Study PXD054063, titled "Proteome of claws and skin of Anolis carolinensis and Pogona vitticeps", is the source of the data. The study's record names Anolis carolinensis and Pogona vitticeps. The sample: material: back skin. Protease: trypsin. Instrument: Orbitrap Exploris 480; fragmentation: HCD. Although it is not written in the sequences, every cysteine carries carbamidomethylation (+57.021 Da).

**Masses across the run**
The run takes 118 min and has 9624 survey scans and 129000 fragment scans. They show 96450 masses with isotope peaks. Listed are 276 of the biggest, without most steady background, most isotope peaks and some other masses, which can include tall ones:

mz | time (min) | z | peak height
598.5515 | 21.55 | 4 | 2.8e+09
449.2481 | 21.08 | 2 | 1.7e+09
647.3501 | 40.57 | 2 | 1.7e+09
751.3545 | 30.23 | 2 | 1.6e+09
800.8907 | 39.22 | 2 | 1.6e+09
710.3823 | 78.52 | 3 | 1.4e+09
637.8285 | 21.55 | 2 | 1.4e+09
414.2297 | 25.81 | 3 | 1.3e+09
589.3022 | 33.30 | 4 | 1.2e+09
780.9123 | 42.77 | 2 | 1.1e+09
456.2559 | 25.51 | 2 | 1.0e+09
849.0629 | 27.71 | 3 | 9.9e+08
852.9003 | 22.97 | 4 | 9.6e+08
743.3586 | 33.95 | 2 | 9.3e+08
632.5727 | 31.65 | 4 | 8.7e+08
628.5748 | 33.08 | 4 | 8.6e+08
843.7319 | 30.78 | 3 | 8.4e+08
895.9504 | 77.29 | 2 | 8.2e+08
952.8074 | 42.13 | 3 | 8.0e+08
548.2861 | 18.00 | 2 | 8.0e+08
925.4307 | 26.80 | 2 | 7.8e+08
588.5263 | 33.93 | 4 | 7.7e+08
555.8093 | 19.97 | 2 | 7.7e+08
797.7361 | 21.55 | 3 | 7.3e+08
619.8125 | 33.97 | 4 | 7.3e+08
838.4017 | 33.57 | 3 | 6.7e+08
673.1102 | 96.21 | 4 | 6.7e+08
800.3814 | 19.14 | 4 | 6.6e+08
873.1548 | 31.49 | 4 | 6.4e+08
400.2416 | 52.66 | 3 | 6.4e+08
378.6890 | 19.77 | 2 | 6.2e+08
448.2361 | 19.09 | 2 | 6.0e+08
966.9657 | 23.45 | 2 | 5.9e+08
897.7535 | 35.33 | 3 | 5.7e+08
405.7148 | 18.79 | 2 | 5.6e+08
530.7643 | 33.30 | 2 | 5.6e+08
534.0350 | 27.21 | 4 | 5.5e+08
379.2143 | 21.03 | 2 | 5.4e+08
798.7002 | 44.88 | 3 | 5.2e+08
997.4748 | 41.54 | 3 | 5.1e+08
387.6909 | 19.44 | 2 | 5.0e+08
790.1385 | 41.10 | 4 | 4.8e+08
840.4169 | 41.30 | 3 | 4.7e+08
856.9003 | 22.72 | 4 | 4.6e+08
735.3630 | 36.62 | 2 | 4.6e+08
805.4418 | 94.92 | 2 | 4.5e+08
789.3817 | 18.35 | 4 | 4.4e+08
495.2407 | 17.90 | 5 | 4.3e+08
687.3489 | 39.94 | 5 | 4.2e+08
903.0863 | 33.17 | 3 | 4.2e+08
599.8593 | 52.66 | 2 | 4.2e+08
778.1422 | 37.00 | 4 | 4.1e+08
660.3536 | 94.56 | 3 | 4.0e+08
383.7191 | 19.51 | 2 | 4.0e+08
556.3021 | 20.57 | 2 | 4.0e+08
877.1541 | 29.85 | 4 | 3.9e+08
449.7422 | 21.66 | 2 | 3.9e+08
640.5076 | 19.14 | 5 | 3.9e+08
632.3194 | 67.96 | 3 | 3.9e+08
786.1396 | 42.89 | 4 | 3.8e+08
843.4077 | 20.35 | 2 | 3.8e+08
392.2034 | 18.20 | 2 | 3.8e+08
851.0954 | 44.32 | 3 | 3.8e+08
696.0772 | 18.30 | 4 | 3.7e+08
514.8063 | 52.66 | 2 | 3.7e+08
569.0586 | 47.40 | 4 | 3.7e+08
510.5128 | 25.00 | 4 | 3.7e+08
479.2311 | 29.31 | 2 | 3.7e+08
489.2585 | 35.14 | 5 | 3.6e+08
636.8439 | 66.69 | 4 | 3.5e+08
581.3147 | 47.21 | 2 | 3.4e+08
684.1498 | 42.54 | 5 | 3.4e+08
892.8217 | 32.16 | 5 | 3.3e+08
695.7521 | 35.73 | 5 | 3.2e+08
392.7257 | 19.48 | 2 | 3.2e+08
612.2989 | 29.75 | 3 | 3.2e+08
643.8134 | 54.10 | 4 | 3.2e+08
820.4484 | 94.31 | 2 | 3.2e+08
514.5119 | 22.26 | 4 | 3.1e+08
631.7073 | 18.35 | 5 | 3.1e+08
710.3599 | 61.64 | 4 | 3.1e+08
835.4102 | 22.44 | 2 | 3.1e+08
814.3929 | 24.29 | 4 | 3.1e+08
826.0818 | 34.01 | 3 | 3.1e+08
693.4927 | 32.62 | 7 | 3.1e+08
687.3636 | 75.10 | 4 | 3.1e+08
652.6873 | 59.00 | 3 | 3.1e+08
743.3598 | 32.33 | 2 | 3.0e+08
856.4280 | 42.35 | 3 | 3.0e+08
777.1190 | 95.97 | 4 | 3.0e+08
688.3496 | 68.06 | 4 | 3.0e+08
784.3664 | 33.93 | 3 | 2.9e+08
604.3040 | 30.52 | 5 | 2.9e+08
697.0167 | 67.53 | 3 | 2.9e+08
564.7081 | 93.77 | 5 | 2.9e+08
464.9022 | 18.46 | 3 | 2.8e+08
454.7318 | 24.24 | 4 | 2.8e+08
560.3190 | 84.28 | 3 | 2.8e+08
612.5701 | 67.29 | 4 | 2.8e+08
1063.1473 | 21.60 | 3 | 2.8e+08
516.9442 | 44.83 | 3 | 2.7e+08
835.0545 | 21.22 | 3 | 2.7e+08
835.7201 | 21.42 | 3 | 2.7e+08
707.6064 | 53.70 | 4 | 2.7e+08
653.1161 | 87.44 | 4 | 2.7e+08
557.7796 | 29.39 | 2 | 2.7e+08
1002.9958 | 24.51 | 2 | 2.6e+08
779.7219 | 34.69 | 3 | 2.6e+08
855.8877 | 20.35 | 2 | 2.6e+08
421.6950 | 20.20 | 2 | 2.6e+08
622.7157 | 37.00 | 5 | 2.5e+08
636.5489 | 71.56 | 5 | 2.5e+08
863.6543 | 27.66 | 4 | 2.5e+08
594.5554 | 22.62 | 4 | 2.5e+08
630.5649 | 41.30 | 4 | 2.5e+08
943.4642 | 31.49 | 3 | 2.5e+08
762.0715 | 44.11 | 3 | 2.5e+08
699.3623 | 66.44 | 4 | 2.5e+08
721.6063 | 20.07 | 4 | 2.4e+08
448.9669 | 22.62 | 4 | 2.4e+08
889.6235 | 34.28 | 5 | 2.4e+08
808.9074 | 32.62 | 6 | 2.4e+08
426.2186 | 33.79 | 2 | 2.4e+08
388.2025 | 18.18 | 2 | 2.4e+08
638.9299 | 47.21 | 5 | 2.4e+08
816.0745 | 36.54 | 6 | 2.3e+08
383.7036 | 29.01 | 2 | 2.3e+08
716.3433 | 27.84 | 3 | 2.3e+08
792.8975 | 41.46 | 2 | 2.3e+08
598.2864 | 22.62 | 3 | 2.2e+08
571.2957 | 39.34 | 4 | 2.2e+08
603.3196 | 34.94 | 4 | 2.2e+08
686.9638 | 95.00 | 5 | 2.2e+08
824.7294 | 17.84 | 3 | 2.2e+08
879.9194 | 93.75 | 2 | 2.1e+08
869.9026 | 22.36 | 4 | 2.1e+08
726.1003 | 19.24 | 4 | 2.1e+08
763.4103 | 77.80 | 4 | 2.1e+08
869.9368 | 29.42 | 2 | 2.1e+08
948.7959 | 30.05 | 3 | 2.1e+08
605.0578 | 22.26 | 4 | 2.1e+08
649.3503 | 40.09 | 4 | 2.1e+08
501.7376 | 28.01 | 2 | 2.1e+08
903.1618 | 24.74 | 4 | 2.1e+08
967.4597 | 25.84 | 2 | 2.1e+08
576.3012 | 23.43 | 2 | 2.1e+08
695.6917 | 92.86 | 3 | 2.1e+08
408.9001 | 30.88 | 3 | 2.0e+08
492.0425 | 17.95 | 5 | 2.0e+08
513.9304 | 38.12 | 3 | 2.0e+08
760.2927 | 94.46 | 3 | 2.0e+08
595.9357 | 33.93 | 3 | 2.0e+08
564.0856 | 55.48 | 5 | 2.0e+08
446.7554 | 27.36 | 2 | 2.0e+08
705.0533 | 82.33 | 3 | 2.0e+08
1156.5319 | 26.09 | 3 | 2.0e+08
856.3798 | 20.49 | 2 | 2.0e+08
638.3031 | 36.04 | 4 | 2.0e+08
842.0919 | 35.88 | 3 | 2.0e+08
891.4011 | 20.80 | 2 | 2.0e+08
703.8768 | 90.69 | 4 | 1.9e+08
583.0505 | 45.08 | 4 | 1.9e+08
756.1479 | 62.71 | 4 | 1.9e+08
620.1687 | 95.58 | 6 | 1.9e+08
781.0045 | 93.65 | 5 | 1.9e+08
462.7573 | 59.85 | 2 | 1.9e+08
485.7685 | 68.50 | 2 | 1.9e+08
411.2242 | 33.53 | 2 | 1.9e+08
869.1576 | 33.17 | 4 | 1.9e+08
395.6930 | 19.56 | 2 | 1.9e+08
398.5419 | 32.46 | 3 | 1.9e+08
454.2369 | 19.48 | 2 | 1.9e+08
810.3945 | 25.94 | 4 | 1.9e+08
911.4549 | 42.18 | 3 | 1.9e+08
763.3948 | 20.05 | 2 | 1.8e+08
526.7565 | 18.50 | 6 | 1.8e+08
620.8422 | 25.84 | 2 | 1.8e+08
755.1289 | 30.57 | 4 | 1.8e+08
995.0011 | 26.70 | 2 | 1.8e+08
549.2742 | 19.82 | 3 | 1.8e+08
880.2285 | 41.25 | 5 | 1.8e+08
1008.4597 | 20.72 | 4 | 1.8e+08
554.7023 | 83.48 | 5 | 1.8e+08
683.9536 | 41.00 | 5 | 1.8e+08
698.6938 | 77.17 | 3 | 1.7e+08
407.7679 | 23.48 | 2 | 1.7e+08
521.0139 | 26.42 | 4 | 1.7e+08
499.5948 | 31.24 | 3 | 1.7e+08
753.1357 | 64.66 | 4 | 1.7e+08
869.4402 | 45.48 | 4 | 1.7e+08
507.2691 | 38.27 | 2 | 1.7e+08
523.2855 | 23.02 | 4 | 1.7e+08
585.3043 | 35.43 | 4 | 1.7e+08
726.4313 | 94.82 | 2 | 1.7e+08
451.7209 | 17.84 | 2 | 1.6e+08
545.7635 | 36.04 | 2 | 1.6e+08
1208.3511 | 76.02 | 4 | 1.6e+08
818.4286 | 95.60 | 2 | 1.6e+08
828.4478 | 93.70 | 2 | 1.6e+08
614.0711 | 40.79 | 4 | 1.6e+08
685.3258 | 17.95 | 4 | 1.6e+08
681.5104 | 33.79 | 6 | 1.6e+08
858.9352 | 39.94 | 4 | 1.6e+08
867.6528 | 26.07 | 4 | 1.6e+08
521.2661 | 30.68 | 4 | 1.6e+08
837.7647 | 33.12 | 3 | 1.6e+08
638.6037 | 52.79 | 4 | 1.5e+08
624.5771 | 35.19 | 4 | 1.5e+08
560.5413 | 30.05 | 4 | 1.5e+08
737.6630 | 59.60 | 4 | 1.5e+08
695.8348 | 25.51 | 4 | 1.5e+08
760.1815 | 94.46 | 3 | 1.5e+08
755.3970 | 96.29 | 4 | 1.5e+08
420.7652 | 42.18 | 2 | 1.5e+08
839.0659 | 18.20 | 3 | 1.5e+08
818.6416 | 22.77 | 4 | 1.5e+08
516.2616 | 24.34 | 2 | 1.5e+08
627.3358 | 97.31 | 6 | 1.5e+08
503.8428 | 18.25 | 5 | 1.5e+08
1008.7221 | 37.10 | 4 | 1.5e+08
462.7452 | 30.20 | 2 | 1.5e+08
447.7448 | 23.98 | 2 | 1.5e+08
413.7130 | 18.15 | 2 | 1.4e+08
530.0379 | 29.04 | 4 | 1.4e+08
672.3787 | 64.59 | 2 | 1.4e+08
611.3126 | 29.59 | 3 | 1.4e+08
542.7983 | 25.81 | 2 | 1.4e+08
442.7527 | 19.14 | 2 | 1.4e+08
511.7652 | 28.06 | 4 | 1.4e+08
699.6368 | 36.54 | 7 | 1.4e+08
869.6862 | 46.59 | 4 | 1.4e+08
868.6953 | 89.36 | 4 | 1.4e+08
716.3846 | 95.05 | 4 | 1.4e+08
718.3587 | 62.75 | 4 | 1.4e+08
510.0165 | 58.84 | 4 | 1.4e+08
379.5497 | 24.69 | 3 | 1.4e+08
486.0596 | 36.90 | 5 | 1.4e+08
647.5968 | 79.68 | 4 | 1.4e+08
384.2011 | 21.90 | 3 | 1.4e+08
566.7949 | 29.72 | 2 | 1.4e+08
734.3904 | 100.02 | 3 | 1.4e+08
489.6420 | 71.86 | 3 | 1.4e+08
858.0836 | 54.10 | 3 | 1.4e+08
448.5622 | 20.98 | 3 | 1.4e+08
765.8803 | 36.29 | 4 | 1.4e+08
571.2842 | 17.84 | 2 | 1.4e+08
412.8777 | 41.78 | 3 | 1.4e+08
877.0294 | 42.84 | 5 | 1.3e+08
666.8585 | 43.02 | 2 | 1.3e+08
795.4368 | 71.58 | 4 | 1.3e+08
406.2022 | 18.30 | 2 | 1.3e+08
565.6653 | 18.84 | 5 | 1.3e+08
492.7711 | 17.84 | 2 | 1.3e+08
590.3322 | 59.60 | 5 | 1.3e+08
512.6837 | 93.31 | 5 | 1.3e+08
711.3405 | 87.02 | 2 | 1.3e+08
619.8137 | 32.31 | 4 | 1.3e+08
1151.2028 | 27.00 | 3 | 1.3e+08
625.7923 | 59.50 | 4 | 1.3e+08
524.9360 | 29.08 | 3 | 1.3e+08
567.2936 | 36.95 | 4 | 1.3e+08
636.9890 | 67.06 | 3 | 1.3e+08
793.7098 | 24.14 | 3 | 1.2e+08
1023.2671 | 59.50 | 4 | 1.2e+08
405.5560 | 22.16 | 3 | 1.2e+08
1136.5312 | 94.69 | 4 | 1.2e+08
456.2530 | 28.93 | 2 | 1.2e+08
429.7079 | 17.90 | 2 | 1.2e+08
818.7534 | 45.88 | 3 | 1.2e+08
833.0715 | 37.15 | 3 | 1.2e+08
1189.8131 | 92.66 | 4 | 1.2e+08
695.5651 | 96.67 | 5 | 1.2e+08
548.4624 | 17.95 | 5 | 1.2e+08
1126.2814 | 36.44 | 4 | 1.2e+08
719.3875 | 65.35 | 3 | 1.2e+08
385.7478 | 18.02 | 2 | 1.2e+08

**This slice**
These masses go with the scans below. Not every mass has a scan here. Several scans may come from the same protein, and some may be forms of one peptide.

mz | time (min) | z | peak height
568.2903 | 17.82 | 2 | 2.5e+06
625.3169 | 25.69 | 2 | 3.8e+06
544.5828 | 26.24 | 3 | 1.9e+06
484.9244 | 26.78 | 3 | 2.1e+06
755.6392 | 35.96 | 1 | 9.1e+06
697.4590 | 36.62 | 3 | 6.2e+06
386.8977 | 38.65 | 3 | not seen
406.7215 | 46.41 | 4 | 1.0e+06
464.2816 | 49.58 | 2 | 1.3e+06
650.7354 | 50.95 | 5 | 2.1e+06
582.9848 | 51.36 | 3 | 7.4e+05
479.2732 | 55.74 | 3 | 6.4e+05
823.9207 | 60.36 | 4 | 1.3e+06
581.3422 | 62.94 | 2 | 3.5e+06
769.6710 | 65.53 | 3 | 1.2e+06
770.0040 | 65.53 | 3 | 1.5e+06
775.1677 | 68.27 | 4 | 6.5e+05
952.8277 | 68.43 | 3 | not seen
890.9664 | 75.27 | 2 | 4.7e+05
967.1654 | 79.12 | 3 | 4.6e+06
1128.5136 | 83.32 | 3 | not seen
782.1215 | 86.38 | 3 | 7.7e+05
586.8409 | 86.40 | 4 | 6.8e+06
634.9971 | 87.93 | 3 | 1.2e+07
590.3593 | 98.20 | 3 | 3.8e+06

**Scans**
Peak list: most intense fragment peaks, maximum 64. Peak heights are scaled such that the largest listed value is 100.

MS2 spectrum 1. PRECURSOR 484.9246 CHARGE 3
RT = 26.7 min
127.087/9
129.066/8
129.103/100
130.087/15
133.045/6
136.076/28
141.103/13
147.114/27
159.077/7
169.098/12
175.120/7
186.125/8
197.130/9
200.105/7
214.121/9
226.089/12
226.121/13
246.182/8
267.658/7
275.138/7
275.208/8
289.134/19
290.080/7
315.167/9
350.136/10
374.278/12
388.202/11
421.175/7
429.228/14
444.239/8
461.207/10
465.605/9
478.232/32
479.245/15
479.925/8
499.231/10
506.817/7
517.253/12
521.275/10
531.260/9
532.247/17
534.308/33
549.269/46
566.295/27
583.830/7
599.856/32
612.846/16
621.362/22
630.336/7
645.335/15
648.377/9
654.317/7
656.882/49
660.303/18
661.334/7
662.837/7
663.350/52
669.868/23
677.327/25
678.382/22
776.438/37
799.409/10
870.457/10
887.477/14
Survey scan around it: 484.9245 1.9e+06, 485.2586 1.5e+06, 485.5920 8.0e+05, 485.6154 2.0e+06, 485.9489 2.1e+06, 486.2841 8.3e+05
Match: KGEYAQLECKVK (0.99)
Fragment annotation: 129.103 [y(1)-H2O], 130.087 [y(1)-NH3], 133.045 [immonium C(cam)], 136.076 [immonium Y], 147.114 [y(1)], 169.098 [b(2)-NH3], 186.125 [b(2)], 200.105 [int AQ], 246.182 [y(2)], 267.658 [y(4)++], 275.138 [b(5)++], 289.134 [int CK], 290.080 [int EC], 315.167 [b(3)], 350.136 [int GEY], 374.278 [y(3)], 388.202 [int CKV], 421.175 [int GEYA], 444.239 [y(7)-NH3++], 461.207 [b(4)-NH3], 478.232 [b(4)], 479.245 [parent-NH3+++], 521.275 [a(5)], 531.260 [b(5)-H2O], 532.247 [b(5)-NH3], 534.308 [y(4)], 549.269 [b(5)], 645.335 [y(5)-H2O], 654.317 [y(11)-NH3++], 660.303 [b(6)-NH3], 662.837 [y(11)++], 663.350 [y(5)], 677.327 [b(6)], 776.438 [y(6)], 887.477 [y(7)-NH3]

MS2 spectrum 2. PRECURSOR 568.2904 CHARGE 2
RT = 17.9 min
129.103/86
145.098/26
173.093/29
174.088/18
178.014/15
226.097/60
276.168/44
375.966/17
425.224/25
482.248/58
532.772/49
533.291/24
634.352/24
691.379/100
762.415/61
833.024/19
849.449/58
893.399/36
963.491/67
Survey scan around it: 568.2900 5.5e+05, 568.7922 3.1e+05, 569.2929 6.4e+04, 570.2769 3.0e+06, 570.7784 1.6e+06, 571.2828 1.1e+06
Match: ATNSAGTKETR (0.99)
Fragment annotation: 145.098 [a(2)], 173.093 [b(2)], 276.168 [y(2)], 425.224 [y(8)++], 482.248 [y(9)++], 532.772 [y(10)++], 634.352 [y(5)], 691.379 [y(6)], 762.415 [y(7)], 849.449 [y(8)], 963.491 [y(9)]

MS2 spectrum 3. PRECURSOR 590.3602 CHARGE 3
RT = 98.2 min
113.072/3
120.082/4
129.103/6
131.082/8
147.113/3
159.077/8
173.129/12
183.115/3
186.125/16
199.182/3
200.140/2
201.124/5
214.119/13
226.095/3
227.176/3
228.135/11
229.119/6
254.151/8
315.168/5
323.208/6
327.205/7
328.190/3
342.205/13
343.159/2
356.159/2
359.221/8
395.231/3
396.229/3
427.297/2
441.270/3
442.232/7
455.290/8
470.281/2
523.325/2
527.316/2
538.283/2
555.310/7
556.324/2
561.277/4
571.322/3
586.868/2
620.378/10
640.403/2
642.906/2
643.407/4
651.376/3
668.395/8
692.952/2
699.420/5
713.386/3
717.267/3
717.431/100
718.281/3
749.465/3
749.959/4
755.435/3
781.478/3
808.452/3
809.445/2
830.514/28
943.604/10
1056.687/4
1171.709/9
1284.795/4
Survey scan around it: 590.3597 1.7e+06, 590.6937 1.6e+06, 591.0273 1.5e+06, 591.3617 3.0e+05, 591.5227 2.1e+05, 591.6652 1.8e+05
Match: ASINVLDLIIPPKFTK (0.99)
Fragment annotation: 120.082 [immonium F], 129.103 [y(1)-H2O], 131.082 [a(2)], 147.113 [y(1)], 159.077 [b(2)], 173.129 [int SI-CO], 183.115 [int SI-H2O], 186.125 [int NV-CO], 199.182 [int LI-CO], 200.140 [int IN-CO], 201.124 [int SI], 214.119 [int NV], 227.176 [int LI], 228.135 [int IN], 229.119 [int LD], 254.151 [b(3)-H2O], 315.168 [int SIN], 323.208 [int PPK], 327.205 [int INV], 328.190 [int VLD], 342.205 [int LDL], 359.221 [y(6)++], 395.231 [y(3)], 441.270 [int VLDL], 442.232 [int NVLD], 455.290 [int LDLI], 470.281 [int PPKF], 523.325 [y(4)], 620.378 [y(5)], 642.906 [y(11)++], 699.420 [y(6)-H2O], 713.386 [b(7)], 717.431 [y(6)], 749.465 [y(13)++], 808.452 [b(8)-H2O], 809.445 [b(8)-NH3], 830.514 [y(7)], 943.604 [y(8)], 1056.687 [y(9)], 1171.709 [y(10)], 1284.795 [y(11)]

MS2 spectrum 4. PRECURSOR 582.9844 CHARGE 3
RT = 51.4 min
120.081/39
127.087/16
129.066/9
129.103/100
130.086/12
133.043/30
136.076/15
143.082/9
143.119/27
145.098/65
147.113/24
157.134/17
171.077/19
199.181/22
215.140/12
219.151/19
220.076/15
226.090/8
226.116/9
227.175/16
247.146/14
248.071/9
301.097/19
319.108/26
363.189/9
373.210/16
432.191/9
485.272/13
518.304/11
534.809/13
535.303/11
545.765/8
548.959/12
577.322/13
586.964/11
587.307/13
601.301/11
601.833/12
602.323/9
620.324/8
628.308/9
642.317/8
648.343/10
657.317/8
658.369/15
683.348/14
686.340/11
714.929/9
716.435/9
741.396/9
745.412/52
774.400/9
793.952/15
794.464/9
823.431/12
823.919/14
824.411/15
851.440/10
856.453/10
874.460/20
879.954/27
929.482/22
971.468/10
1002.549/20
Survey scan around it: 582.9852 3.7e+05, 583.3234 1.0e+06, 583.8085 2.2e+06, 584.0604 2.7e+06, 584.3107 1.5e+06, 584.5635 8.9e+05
Match: CSALLTVKEPATITDK (0.99)
Fragment annotation: 129.103 [y(1)-H2O], 130.086 [y(1)-NH3], 133.043 [a(1)], 147.113 [y(1)], 220.076 [a(2)], 248.071 [b(2)], 301.097 [b(3)-H2O], 319.108 [b(3)], 363.189 [y(3)], 373.210 [y(7)++], 432.191 [b(4)], 577.322 [y(5)], 601.833 [y(11)++], 628.308 [b(6)-H2O], 658.369 [y(12)++], 714.929 [y(13)++], 745.412 [y(7)], 793.952 [y(15)++], 856.453 [b(8)-NH3], 874.460 [y(8)], 1002.549 [b(9)]

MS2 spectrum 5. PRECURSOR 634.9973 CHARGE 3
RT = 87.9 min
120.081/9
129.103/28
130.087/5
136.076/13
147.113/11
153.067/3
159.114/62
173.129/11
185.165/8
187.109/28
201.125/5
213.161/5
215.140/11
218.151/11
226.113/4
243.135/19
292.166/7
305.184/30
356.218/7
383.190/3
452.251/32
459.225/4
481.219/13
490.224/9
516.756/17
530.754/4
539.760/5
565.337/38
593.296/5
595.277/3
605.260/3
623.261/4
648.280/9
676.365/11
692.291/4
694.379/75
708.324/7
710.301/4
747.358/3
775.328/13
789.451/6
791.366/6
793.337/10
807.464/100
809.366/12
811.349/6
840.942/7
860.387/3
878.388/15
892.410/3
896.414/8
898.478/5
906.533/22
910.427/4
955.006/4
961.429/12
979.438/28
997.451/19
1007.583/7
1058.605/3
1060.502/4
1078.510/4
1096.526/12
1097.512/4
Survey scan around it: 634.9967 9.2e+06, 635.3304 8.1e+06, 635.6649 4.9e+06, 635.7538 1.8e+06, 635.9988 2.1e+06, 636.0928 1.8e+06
Match: SVYKDDTSTVLELFSAK (0.99)
Fragment annotation: 120.081 [immonium F], 129.103 [y(1)-H2O], 130.087 [y(1)-NH3], 136.076 [immonium Y], 147.113 [y(1)], 159.114 [a(2)], 185.165 [int VL-CO], 187.109 [b(2)], 201.125 [y(2)-NH3], 213.161 [int VL], 215.140 [int LE-CO], 218.151 [y(2)], 243.135 [int LE], 292.166 [int YK], 305.184 [y(3)], 356.218 [int LEL], 452.251 [y(4)], 490.224 [b(9)-H2O++], 539.760 [b(10)-H2O++], 565.337 [y(5)], 593.296 [b(5)], 676.365 [y(6)-H2O], 694.379 [y(6)], 708.324 [b(6)], 789.451 [y(7)-H2O], 791.366 [b(7)-H2O], 807.464 [y(7)], 809.366 [b(7)], 878.388 [b(8)-H2O], 906.533 [y(8)], 979.438 [b(9)-H2O], 997.451 [b(9)], 1007.583 [y(9)], 1078.510 [b(10)-H2O], 1096.526 [b(10)]

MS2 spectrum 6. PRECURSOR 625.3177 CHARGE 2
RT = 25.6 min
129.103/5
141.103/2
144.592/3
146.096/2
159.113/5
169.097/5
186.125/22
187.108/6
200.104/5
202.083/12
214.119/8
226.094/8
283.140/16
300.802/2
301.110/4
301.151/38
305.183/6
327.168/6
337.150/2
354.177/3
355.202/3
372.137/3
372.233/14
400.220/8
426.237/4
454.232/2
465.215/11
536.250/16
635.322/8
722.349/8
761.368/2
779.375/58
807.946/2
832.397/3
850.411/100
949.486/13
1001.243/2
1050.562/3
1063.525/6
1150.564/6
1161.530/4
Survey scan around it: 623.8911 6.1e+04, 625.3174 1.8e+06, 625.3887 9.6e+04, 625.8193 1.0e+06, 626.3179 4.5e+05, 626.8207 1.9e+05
Match: VSNVAGSVACSAK (0.99)
Fragment annotation: 129.103 [y(1)-H2O], 159.113 [a(2)], 169.097 [b(2)-H2O], 186.125 [int NV-CO], 187.108 [b(2)], 202.083 [int SN], 214.119 [int NV], 283.140 [b(3)-H2O], 301.151 [b(3)], 305.183 [y(3)], 400.220 [b(4)], 454.232 [b(5)-NH3], 465.215 [y(4)], 536.250 [y(5)], 635.322 [y(6)], 722.349 [y(7)], 761.368 [y(8)-H2O], 779.375 [y(8)], 832.397 [y(9)-H2O], 850.411 [y(9)], 949.486 [y(10)], 1063.525 [y(11)], 1150.564 [y(12)]

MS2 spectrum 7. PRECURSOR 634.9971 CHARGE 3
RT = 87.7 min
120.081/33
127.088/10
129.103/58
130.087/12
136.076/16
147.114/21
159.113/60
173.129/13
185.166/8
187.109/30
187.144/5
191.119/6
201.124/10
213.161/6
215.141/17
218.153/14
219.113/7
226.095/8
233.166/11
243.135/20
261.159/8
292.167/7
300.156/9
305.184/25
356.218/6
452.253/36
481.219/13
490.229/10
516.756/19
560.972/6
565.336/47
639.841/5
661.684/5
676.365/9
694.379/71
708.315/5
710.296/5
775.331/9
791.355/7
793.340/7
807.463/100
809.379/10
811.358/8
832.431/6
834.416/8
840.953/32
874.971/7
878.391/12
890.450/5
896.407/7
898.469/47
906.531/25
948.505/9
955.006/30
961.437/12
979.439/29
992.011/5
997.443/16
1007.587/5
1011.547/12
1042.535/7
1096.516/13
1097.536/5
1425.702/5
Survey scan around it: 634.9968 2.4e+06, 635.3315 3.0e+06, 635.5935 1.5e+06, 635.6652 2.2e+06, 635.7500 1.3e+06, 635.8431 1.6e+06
Same precursor as scan 5 and at about the same time. The peaks in common include scan 5's y(2), y(3), y(4), y(5), y(6), y(7), y(8) and y(9).
Match: SVYKDDTSTVLELFSAK (0.99)
Fragment annotation: 120.081 [immonium F], 129.103 [y(1)-H2O], 130.087 [y(1)-NH3], 136.076 [immonium Y], 147.114 [y(1)], 159.113 [a(2)], 185.166 [int VL-CO], 187.109 [b(2)], 201.124 [y(2)-NH3], 213.161 [int VL], 215.141 [int LE-CO], 218.153 [y(2)], 233.166 [int LF-CO], 243.135 [int LE], 261.159 [int LF], 292.167 [int YK], 305.184 [y(3)], 356.218 [int LEL], 452.253 [y(4)], 490.229 [b(9)-H2O++], 565.336 [y(5)], 676.365 [y(6)-H2O], 694.379 [y(6)], 708.315 [b(6)], 791.355 [b(7)-H2O], 807.463 [y(7)], 809.379 [b(7)], 834.416 [b(15)-H2O++], 878.391 [b(8)-H2O], 896.407 [b(8)], 906.531 [y(8)], 979.439 [b(9)-H2O], 997.443 [b(9)], 1007.587 [y(9)], 1096.516 [b(10)], 1425.702 [y(13)]

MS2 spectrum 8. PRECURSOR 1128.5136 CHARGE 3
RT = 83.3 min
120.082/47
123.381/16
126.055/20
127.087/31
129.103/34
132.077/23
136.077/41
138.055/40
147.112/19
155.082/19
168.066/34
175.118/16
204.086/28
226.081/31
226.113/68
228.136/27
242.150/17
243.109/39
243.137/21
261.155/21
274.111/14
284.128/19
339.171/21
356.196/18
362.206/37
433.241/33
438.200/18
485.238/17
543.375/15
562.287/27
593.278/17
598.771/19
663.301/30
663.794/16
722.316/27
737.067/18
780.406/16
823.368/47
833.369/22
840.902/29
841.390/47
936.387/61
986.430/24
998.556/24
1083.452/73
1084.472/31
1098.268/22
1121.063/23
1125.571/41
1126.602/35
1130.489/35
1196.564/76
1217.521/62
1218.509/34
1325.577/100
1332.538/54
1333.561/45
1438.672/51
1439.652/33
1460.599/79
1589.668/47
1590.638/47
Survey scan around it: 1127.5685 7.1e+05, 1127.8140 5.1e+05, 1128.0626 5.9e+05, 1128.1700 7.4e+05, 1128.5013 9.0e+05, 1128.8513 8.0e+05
Match: YSFHDNTAFLEINQLEGADSGSYTCEATNK with an M+1 precursor (0.85)
Fragment annotation: 120.082 [immonium F], 129.103 [y(1)-H2O], 136.077 [immonium Y], 147.112 [y(1)], 228.136 [int IN], 242.150 [int QL], 243.109 [int NQ], 243.137 [int LE], 261.155 [y(2)], 356.196 [int INQ], 362.206 [y(3)], 433.241 [y(4)], 485.238 [int EINQ], 562.287 [y(5)], 598.771 [b(10)++], 663.301 [b(11)++], 722.316 [y(6)], 823.368 [y(7)], 840.902 [b(14)++], 936.387 [b(8)], 986.430 [y(8)], 1083.452 [b(9)], 1130.489 [y(10)], 1217.521 [y(11)], 1325.577 [b(11)], 1332.538 [y(12)], 1438.672 [b(12)], 1460.599 [y(14)], 1589.668 [y(15)]

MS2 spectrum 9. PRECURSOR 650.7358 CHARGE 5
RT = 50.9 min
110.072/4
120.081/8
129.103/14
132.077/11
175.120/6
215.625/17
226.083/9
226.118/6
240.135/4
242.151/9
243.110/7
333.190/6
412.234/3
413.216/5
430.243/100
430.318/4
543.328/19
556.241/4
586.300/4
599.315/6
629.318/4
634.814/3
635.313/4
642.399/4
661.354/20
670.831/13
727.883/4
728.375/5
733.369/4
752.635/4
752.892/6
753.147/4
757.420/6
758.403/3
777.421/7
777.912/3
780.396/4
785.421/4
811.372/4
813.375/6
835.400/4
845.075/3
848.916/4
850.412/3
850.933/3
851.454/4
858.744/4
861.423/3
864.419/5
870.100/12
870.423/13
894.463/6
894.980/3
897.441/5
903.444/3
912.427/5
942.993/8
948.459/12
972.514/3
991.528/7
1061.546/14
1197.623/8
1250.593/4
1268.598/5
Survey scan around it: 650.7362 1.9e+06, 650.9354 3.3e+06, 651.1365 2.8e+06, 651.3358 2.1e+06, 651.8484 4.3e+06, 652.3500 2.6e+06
Match: NQCSAHLTVKEPPSFVEKPQSQDVIPSAR (0.99)
Fragment annotation: 110.072 [immonium H], 120.081 [immonium F], 175.120 [y(1)], 215.625 [y(4)++], 226.083 [b(2)-NH3], 226.118 [int PQ], 243.110 [b(2)], 333.190 [y(3)], 412.234 [y(4)-H2O], 413.216 [y(4)-NH3], 430.243 [y(4)], 543.328 [y(5)], 556.241 [int PQSQD], 599.315 [y(11)++], 634.814 [b(11)++], 635.313 [b(11)++ isotope], 642.399 [y(6)], 661.354 [y(18)+++], 727.883 [y(13)++], 757.420 [y(7)], 777.421 [y(14)++], 848.916 [b(15)++], 851.454 [y(23)+++], 870.100 [b(23)+++], 894.463 [y(16)++], 942.993 [y(17)++], 972.514 [y(9)], 991.528 [y(18)++], 1197.623 [y(11)], 1250.593 [b(11)-H2O], 1268.598 [b(11)]

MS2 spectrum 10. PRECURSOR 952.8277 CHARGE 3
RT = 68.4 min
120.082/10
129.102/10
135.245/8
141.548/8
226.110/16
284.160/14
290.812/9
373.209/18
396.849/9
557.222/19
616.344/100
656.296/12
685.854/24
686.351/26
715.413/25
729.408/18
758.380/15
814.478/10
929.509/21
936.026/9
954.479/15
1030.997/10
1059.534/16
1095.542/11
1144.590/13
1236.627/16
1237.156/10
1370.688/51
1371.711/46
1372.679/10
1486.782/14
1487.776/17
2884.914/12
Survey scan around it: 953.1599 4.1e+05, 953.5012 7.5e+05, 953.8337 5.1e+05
Match: STLAVKEPPSFVTEPESQDVVPGSTVR (0.90)
Fragment annotation: 120.082 [immonium F], 284.160 [b(3)-H2O], 373.209 [b(4)], 557.222 [int PESQD], 616.344 [y(6)], 685.854 [y(13)++], 686.351 [y(13)++ isotope], 715.413 [y(7)], 729.408 [b(7)], 814.478 [y(8)], 929.509 [y(9)], 1144.590 [y(11)], 1370.688 [y(13)], 1486.782 [b(14)], 1487.776 [b(14) isotope]

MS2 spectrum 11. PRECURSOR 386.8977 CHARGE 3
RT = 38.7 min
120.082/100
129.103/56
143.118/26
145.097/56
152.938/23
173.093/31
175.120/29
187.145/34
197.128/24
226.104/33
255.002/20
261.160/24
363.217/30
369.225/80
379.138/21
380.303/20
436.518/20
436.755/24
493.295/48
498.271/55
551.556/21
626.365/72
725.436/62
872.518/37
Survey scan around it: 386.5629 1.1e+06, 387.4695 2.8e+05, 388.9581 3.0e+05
Match: ATLFVKEPPR with an M+1 precursor (0.99)
Fragment annotation: 120.082 [immonium F], 145.097 [a(2)], 173.093 [b(2)], 175.120 [y(1)], 261.160 [int LF], 363.217 [y(6)++], 369.225 [y(3)], 436.755 [y(7)++], 493.295 [y(8)++], 498.271 [y(4)], 626.365 [y(5)], 725.436 [y(6)]

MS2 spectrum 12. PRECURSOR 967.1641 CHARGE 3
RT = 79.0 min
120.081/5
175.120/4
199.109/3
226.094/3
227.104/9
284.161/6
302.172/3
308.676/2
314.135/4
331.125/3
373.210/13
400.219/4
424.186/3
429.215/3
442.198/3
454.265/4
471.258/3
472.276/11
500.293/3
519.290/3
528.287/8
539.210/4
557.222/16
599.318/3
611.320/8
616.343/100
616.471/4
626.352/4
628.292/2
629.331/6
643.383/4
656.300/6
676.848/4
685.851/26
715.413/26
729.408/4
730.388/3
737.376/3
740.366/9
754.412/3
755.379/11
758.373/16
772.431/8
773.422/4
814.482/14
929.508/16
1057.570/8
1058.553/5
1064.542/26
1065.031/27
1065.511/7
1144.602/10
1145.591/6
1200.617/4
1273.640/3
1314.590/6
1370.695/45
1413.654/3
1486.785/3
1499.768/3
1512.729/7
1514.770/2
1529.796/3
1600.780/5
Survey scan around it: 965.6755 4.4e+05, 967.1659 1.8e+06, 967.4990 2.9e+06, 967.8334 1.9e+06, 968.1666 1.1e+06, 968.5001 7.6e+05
Relative to scan 10, the neutral mass is about 43.01 Da heavier. Shared peaks include scan 10's b(4), y(6), y(7), y(8), y(9), y(11), y(13) and y(13)++. Shifted by that mass: scan 10's b(7) to 772.431, b(14) to 1529.796.
Match: STLAVK[+43.0058]EPPSFVTEPESQDVVPGSTVR (0.90)
Fragment annotation: 120.081 [immonium F], 175.120 [y(1)], 199.109 [int EP-CO], 227.104 [int EP], 284.161 [b(3)-H2O], 302.172 [b(3)], 308.676 [y(6)++], 314.135 [int PES], 331.125 [int SQD], 373.210 [b(4)], 400.219 [int VK[+43.0058]E], 429.215 [int PPSF], 442.198 [int PESQ], 454.265 [b(5)-H2O], 471.258 [int AVK[+43.0058]E], 472.276 [b(5)], 519.290 [y(5)], 528.287 [int PPSFV], 557.222 [int PESQD], 599.318 [y(6)-NH3], 616.343 [y(6)], 626.352 [b(6)-NH3], 629.331 [int PPSFVT], 643.383 [b(6)], 676.848 [y(13)-H2O++], 685.851 [y(13)++], 715.413 [y(7)], 754.412 [b(7)-H2O], 772.431 [b(7)], 814.482 [y(8)], 929.508 [y(9)], 1057.570 [y(10)], 1064.542 [y(20)++], 1144.602 [y(11)], 1273.640 [y(12)], 1370.695 [y(13)], 1529.796 [b(14)], 1600.780 [y(15)]

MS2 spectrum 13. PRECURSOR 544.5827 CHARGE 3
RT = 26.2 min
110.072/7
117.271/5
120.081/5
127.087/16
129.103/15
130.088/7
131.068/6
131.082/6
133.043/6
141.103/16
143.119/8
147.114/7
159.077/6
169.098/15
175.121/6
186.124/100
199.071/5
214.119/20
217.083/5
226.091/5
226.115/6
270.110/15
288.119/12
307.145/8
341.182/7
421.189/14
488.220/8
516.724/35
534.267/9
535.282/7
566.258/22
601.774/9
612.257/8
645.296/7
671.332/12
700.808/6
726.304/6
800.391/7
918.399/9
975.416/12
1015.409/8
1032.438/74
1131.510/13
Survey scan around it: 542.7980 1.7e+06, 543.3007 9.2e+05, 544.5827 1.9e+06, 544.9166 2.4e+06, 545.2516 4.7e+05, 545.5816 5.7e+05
Match: NVESAVGGSCHLNCK (0.99)
Fragment annotation: 110.072 [immonium H], 129.103 [y(1)-H2O], 130.088 [y(1)-NH3], 131.082 [int SA-CO], 133.043 [immonium C(cam)], 147.114 [y(1)], 159.077 [int SA], 186.124 [a(2)], 199.071 [int ES-H2O], 214.119 [b(2)], 217.083 [int ES], 270.110 [int ESA-H2O], 288.119 [int ESA], 307.145 [y(2)], 421.189 [y(3)], 516.724 [y(9)++], 534.267 [y(4)], 566.258 [y(10)++], 601.774 [y(11)++], 645.296 [y(12)++], 671.332 [y(5)], 700.808 [y(13)-H2O++], 918.399 [y(7)], 975.416 [y(8)], 1015.409 [y(9)-NH3], 1032.438 [y(9)], 1131.510 [y(10)]

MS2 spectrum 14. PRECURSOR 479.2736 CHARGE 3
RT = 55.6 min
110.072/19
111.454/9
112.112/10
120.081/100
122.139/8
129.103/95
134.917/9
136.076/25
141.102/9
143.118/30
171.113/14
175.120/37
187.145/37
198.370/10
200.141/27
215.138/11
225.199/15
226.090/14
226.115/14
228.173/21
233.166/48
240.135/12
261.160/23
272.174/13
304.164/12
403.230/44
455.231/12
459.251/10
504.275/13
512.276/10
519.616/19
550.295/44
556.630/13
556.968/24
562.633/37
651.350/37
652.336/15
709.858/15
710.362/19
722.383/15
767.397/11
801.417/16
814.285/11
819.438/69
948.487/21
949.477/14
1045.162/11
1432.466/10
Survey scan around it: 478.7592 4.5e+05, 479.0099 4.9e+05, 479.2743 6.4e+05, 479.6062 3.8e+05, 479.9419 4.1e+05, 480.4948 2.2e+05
Match: LFVKEPATFVER (0.99)
Fragment annotation: 120.081 [immonium F], 175.120 [y(1)], 228.173 [int VK], 233.166 [a(2)], 261.160 [b(2)], 304.164 [y(2)], 403.230 [y(3)], 550.295 [y(4)], 651.350 [y(5)], 722.383 [y(6)], 801.417 [y(7)-H2O], 819.438 [y(7)], 948.487 [y(8)]

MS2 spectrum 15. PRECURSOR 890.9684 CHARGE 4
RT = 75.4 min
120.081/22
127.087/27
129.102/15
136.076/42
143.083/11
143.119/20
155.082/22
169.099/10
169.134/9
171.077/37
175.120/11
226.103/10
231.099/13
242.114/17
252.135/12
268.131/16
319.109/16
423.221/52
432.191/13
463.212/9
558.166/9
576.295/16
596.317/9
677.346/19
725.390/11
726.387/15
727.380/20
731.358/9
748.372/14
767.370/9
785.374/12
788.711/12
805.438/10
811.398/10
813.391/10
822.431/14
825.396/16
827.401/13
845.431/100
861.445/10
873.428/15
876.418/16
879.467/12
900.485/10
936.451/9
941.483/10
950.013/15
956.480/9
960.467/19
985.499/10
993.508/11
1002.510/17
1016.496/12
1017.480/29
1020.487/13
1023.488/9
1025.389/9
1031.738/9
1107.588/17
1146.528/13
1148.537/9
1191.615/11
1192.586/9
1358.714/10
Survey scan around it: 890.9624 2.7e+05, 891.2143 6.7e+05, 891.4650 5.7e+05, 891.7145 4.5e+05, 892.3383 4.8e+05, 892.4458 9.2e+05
Match: CSALLTVKEPATITDKAVSIDVTEGDPATLQCR with an M+1 precursor (0.90)
Fragment annotation: 169.099 [int PA], 175.120 [y(1)], 231.099 [int TE], 319.109 [b(3)], 423.221 [y(7)++], 432.191 [b(4)], 463.212 [y(3)], 576.295 [y(4)], 677.346 [y(5)], 727.380 [b(7)-H2O], 731.358 [y(6)-NH3], 748.372 [y(6)], 805.438 [b(23)+++], 845.431 [y(7)], 900.485 [b(17)++], 950.013 [b(18)++], 960.467 [y(8)], 985.499 [b(9)-NH3], 1017.480 [y(9)], 1107.588 [b(21)++], 1146.528 [y(10)]

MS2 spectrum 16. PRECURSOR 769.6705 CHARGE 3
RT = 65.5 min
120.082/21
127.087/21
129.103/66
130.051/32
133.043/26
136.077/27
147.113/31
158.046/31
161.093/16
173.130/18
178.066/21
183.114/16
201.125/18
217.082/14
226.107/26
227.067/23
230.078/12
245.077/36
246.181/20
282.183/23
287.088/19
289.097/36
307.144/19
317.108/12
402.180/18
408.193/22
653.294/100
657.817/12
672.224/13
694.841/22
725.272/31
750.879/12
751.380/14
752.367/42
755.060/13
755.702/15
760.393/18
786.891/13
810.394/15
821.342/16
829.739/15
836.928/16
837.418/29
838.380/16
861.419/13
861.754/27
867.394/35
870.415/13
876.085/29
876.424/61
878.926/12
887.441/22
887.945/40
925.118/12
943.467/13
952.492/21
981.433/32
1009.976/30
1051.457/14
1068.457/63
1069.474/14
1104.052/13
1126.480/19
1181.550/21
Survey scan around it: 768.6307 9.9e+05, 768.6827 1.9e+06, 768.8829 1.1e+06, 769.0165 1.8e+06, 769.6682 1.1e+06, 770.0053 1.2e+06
Match: TSDSGNYICQLSNDVGSTTCK (0.99)
Fragment annotation: 129.103 [y(1)-H2O], 133.043 [immonium C(cam)], 136.077 [immonium Y], 147.113 [y(1)], 161.093 [a(2)], 307.144 [y(2)], 317.108 [int SND], 402.180 [int ICQ], 408.193 [y(3)], 653.294 [y(6)], 725.272 [b(7)], 752.367 [y(7)], 821.342 [b(8)-NH3], 867.394 [y(8)], 981.433 [y(9)], 1068.457 [y(10)], 1181.550 [y(11)]

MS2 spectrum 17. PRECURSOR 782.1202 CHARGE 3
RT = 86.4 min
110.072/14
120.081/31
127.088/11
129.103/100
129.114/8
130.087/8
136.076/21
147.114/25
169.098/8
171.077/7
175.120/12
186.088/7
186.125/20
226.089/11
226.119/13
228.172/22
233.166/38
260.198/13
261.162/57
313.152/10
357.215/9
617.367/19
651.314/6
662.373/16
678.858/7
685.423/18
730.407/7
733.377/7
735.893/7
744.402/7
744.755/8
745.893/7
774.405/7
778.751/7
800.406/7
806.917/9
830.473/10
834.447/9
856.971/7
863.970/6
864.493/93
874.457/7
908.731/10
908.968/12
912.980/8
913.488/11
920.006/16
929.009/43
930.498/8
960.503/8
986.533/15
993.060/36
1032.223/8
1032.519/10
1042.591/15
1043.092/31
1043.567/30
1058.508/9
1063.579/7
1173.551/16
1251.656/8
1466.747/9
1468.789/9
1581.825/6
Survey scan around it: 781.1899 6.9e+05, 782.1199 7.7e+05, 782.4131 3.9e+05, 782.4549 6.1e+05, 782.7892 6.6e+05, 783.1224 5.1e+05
Match: LFVKEPATFVERLEPSQLIK (0.90)
Fragment annotation: 120.081 [immonium F], 129.103 [y(1)-H2O], 129.114 [immonium R], 130.087 [y(1)-NH3], 147.114 [y(1)], 169.098 [int PA], 228.172 [int VK], 233.166 [a(2)], 260.198 [y(2)], 261.162 [b(2)], 313.152 [int PSQ], 357.215 [int VKE], 617.367 [b(5)], 662.373 [y(17)+++], 685.423 [y(6)], 830.473 [b(14)++], 864.493 [y(15)++], 913.488 [b(16)-H2O++], 920.006 [y(16)-H2O++], 929.009 [y(16)++], 986.533 [b(17)++], 993.060 [y(17)++], 1042.591 [y(18)++], 1043.092 [b(18)++]

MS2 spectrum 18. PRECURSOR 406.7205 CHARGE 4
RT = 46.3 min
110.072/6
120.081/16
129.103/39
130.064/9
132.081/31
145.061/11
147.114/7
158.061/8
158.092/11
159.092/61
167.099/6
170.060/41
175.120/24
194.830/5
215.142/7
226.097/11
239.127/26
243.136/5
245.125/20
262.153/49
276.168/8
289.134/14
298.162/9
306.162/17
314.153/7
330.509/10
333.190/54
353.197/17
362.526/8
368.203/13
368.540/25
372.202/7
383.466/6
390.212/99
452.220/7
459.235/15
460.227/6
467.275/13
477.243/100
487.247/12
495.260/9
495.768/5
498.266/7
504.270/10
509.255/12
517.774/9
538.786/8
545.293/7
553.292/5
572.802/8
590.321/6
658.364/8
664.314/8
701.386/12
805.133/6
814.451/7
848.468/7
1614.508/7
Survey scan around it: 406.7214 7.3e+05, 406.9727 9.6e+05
Match: WFKDSKELLSGASR (0.99)
Fragment annotation: 120.081 [immonium F], 145.061 [int SG], 158.092 [y(1)-NH3], 159.092 [immonium W], 167.099 [y(3)++], 175.120 [y(1)], 215.142 [int EL-CO], 239.127 [y(5)++], 243.136 [int EL], 245.125 [y(2)-NH3], 262.153 [y(2)], 306.162 [a(2)], 333.190 [y(3)], 372.202 [y(4)-H2O], 390.212 [y(4)], 452.220 [b(7)-H2O++], 459.235 [y(5)-H2O], 477.243 [y(5)], 509.255 [b(8)-NH3++], 517.774 [b(8)++], 572.802 [y(11)-H2O++], 664.314 [b(5)], 814.451 [y(8)-H2O]

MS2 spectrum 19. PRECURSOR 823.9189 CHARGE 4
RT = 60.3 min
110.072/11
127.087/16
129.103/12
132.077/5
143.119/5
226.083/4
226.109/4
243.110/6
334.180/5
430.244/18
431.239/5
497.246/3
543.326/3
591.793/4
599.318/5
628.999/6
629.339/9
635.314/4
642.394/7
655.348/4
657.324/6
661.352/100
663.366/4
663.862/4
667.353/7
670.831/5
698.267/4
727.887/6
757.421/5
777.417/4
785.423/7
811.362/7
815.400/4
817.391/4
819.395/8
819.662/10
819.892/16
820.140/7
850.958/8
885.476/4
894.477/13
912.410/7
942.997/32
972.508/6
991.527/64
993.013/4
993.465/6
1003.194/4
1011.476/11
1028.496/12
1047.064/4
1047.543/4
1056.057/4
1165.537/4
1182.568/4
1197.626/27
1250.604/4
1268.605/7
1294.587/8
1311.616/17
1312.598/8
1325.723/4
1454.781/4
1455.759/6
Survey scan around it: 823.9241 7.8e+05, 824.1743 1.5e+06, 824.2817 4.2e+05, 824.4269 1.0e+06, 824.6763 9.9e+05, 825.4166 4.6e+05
Match: unassigned

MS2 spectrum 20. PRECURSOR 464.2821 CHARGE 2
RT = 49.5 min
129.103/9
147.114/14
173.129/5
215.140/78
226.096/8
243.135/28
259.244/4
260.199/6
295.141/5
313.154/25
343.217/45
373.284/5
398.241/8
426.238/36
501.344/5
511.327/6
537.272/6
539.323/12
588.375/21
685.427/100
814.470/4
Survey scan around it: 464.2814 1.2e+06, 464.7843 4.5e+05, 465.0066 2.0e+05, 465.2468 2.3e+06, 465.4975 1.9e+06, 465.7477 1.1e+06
Relative to scan 17, the neutral mass is about 1416.79 Da lighter. Shared peaks include that scan's y(1), y(2) and y(6).
Match: LEPSQLIK (0.99)
Fragment annotation: 129.103 [y(1)-H2O], 147.114 [y(1)], 215.140 [a(2)], 243.135 [b(2)], 260.199 [y(2)], 295.141 [int PSQ-H2O], 313.154 [int PSQ], 343.217 [y(6)++], 373.284 [y(3)], 426.238 [int PSQL], 501.344 [y(4)], 537.272 [b(5)-H2O], 539.323 [int PSQLI], 588.375 [y(5)], 685.427 [y(6)], 814.470 [y(7)]

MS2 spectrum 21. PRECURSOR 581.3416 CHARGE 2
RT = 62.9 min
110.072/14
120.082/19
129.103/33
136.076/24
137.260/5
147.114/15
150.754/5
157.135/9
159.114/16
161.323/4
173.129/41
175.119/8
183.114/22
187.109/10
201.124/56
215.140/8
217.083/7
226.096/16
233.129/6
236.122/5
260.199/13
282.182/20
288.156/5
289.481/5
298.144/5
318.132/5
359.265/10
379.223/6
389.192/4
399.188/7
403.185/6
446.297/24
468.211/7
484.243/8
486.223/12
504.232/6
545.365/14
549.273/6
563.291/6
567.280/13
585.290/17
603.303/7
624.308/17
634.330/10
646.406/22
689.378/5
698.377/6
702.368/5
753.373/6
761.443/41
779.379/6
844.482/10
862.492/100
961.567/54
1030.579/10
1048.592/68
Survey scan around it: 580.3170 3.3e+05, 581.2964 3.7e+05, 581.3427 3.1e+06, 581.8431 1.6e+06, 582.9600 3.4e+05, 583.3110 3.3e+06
Match: ISVTDTVSVLK (0.99)
Fragment annotation: 129.103 [y(1)-H2O], 147.114 [y(1)], 159.114 [int SV-CO], 173.129 [a(2)], 183.114 [b(2)-H2O], 187.109 [int SV], 201.124 [b(2)], 217.083 [int TD], 260.199 [y(2)], 282.182 [b(3)-H2O], 288.156 [int SVT], 318.132 [int TDT], 359.265 [y(3)], 403.185 [int SVTD], 446.297 [y(4)], 545.365 [y(5)], 646.406 [y(6)], 698.377 [b(7)-H2O], 761.443 [y(7)], 844.482 [y(8)-H2O], 862.492 [y(8)], 961.567 [y(9)], 1030.579 [y(10)-H2O], 1048.592 [y(10)]

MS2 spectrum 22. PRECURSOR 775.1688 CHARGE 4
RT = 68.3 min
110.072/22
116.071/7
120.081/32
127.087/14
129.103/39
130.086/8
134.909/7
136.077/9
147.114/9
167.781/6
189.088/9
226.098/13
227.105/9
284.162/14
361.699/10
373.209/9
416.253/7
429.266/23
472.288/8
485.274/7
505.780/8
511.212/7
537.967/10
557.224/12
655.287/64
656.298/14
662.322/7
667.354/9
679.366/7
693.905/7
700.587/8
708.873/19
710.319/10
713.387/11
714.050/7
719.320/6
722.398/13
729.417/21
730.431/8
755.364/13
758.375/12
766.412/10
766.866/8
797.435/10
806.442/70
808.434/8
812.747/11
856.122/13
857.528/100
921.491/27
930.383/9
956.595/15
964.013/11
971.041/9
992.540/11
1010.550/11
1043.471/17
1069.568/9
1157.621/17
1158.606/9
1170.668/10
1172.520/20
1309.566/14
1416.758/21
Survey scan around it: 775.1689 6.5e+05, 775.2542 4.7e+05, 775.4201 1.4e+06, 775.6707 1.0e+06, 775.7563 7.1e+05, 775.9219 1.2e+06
Relative to scan 10, this peptide measures about 241.18 Da heavier. The peaks in common include scan 10's b(4) and b(7). Moved by the same mass, divided by the ion's charge: scan 10's y(6) to 857.528 (y(8) here), y(7) to 956.595 (y(9) here), y(9) to 1170.668 (y(11) here), y(13)++ to 806.442 (y(15)++ here).
Match: STLAVKEPPSFVTEPESQDVVPGSTVRLK (0.90)
Fragment annotation: 120.081 [immonium F], 129.103 [y(1)-H2O], 130.086 [y(1)-NH3], 147.114 [y(1)], 189.088 [b(2)], 227.105 [int EP], 284.162 [b(3)-H2O], 373.209 [b(4)], 429.266 [y(8)++], 505.780 [b(10)++], 537.967 [y(15)+++], 557.224 [int PESQD], 679.366 [b(13)++], 729.417 [b(7)], 797.435 [y(15)-H2O++], 806.442 [y(15)++], 857.528 [y(8)], 921.491 [y(17)++], 956.595 [y(9)], 992.540 [b(10)-H2O], 1010.550 [b(10)], 1157.621 [b(11)], 1170.668 [y(11)]

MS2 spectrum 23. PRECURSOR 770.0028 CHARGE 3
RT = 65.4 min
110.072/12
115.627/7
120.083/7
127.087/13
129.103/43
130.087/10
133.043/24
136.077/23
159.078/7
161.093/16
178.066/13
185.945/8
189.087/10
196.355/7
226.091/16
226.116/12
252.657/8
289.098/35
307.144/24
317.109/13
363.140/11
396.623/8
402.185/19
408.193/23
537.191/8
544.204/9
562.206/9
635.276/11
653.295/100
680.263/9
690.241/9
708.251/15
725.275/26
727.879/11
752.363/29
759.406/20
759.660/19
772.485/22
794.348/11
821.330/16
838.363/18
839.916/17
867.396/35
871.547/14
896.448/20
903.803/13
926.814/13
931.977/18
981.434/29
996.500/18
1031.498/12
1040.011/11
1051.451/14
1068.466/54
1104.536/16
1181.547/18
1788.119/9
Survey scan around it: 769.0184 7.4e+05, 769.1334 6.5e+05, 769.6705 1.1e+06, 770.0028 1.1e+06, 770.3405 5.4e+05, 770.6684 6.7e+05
Match: TSDSGNYICQLSNDVGSTTCK with an M+1 precursor (0.90) or TSDSGNYICQISNDVGSTTCK with an M+1 precursor (0.05)
The sequence fits with Ile and with Leu.
Fragment annotation, assuming the first: 129.103 [y(1)-H2O], 130.087 [y(1)-NH3], 133.043 [immonium C(cam)], 136.077 [immonium Y], 161.093 [a(2)], 189.087 [b(2)], 289.098 [int CQ], 307.144 [y(2)], 317.109 [int SND], 402.185 [int ICQ], 408.193 [y(3)], 544.204 [b(6)-H2O], 562.206 [b(6)], 635.276 [y(6)-H2O], 653.295 [y(6)], 708.251 [b(7)-NH3], 725.275 [b(7)], 752.363 [y(7)], 821.330 [b(8)-NH3], 838.363 [b(8)], 867.396 [y(8)], 981.434 [y(9)], 1051.451 [y(10)-NH3], 1068.466 [y(10)], 1181.547 [y(11)]

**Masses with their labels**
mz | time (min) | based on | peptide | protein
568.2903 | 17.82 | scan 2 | ATNSAGTKETR | TTN
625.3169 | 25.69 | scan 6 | VSNVAGSVACSAK | TTN
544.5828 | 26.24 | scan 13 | NVESAVGGSCHLNCK | TTN
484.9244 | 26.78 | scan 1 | KGEYAQLECKVK | TTN
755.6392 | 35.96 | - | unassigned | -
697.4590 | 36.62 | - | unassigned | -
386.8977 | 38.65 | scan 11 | ATLFVKEPPR with an M+1 precursor | TTN
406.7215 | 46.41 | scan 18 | WFKDSKELLSGASR | TTN
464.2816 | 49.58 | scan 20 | LEPSQLIK | TTN
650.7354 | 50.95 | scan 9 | NQCSAHLTVKEPPSFVEKPQSQDVIPSAR | TTN
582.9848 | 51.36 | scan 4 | CSALLTVKEPATITDK | TTN
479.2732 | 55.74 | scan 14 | LFVKEPATFVER | TTN
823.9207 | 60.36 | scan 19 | unassigned | -
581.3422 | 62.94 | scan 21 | ISVTDTVSVLK | TTN
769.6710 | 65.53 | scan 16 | TSDSGNYICQLSNDVGSTTCK | TTN
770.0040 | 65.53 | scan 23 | TSDSGNYICQLSNDVGSTTCK with an M+1 precursor | TTN
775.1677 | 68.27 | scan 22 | STLAVKEPPSFVTEPESQDVVPGSTVRLK | TTN
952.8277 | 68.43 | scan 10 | STLAVKEPPSFVTEPESQDVVPGSTVR | TTN
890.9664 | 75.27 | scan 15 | CSALLTVKEPATITDKAVSIDVTEGDPATLQCR with an M+1 precursor | TTN
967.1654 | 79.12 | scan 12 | STLAVK[+43.0058]EPPSFVTEPESQDVVPGSTVR | TTN
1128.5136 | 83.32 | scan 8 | YSFHDNTAFLEINQLEGADSGSYTCEATNK with an M+1 precursor | TTN
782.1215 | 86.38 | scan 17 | LFVKEPATFVERLEPSQLIK | TTN
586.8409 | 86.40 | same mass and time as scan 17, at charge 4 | LFVKEPATFVERLEPSQLIK | TTN
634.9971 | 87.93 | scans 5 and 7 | SVYKDDTSTVLELFSAK | TTN
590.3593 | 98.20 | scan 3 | ASINVLDLIIPPKFTK | TTN

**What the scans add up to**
- Scans 1, 2, 3, 4, 5, 6, 7, 8, 9, 10, 11, 12, 13, 14, 15, 16, 17, 18, 20, 21, 22 and 23: 19 peptides of Titin (TTN, A0ABM5EUM0). These scans cover residues 5315-5329, 5381-5420, 5474-5518, 5763-5795, 5821-5831, 5858-5873, 5917-5946, 5950-5978 and 5995-6056 of its 35318 residues.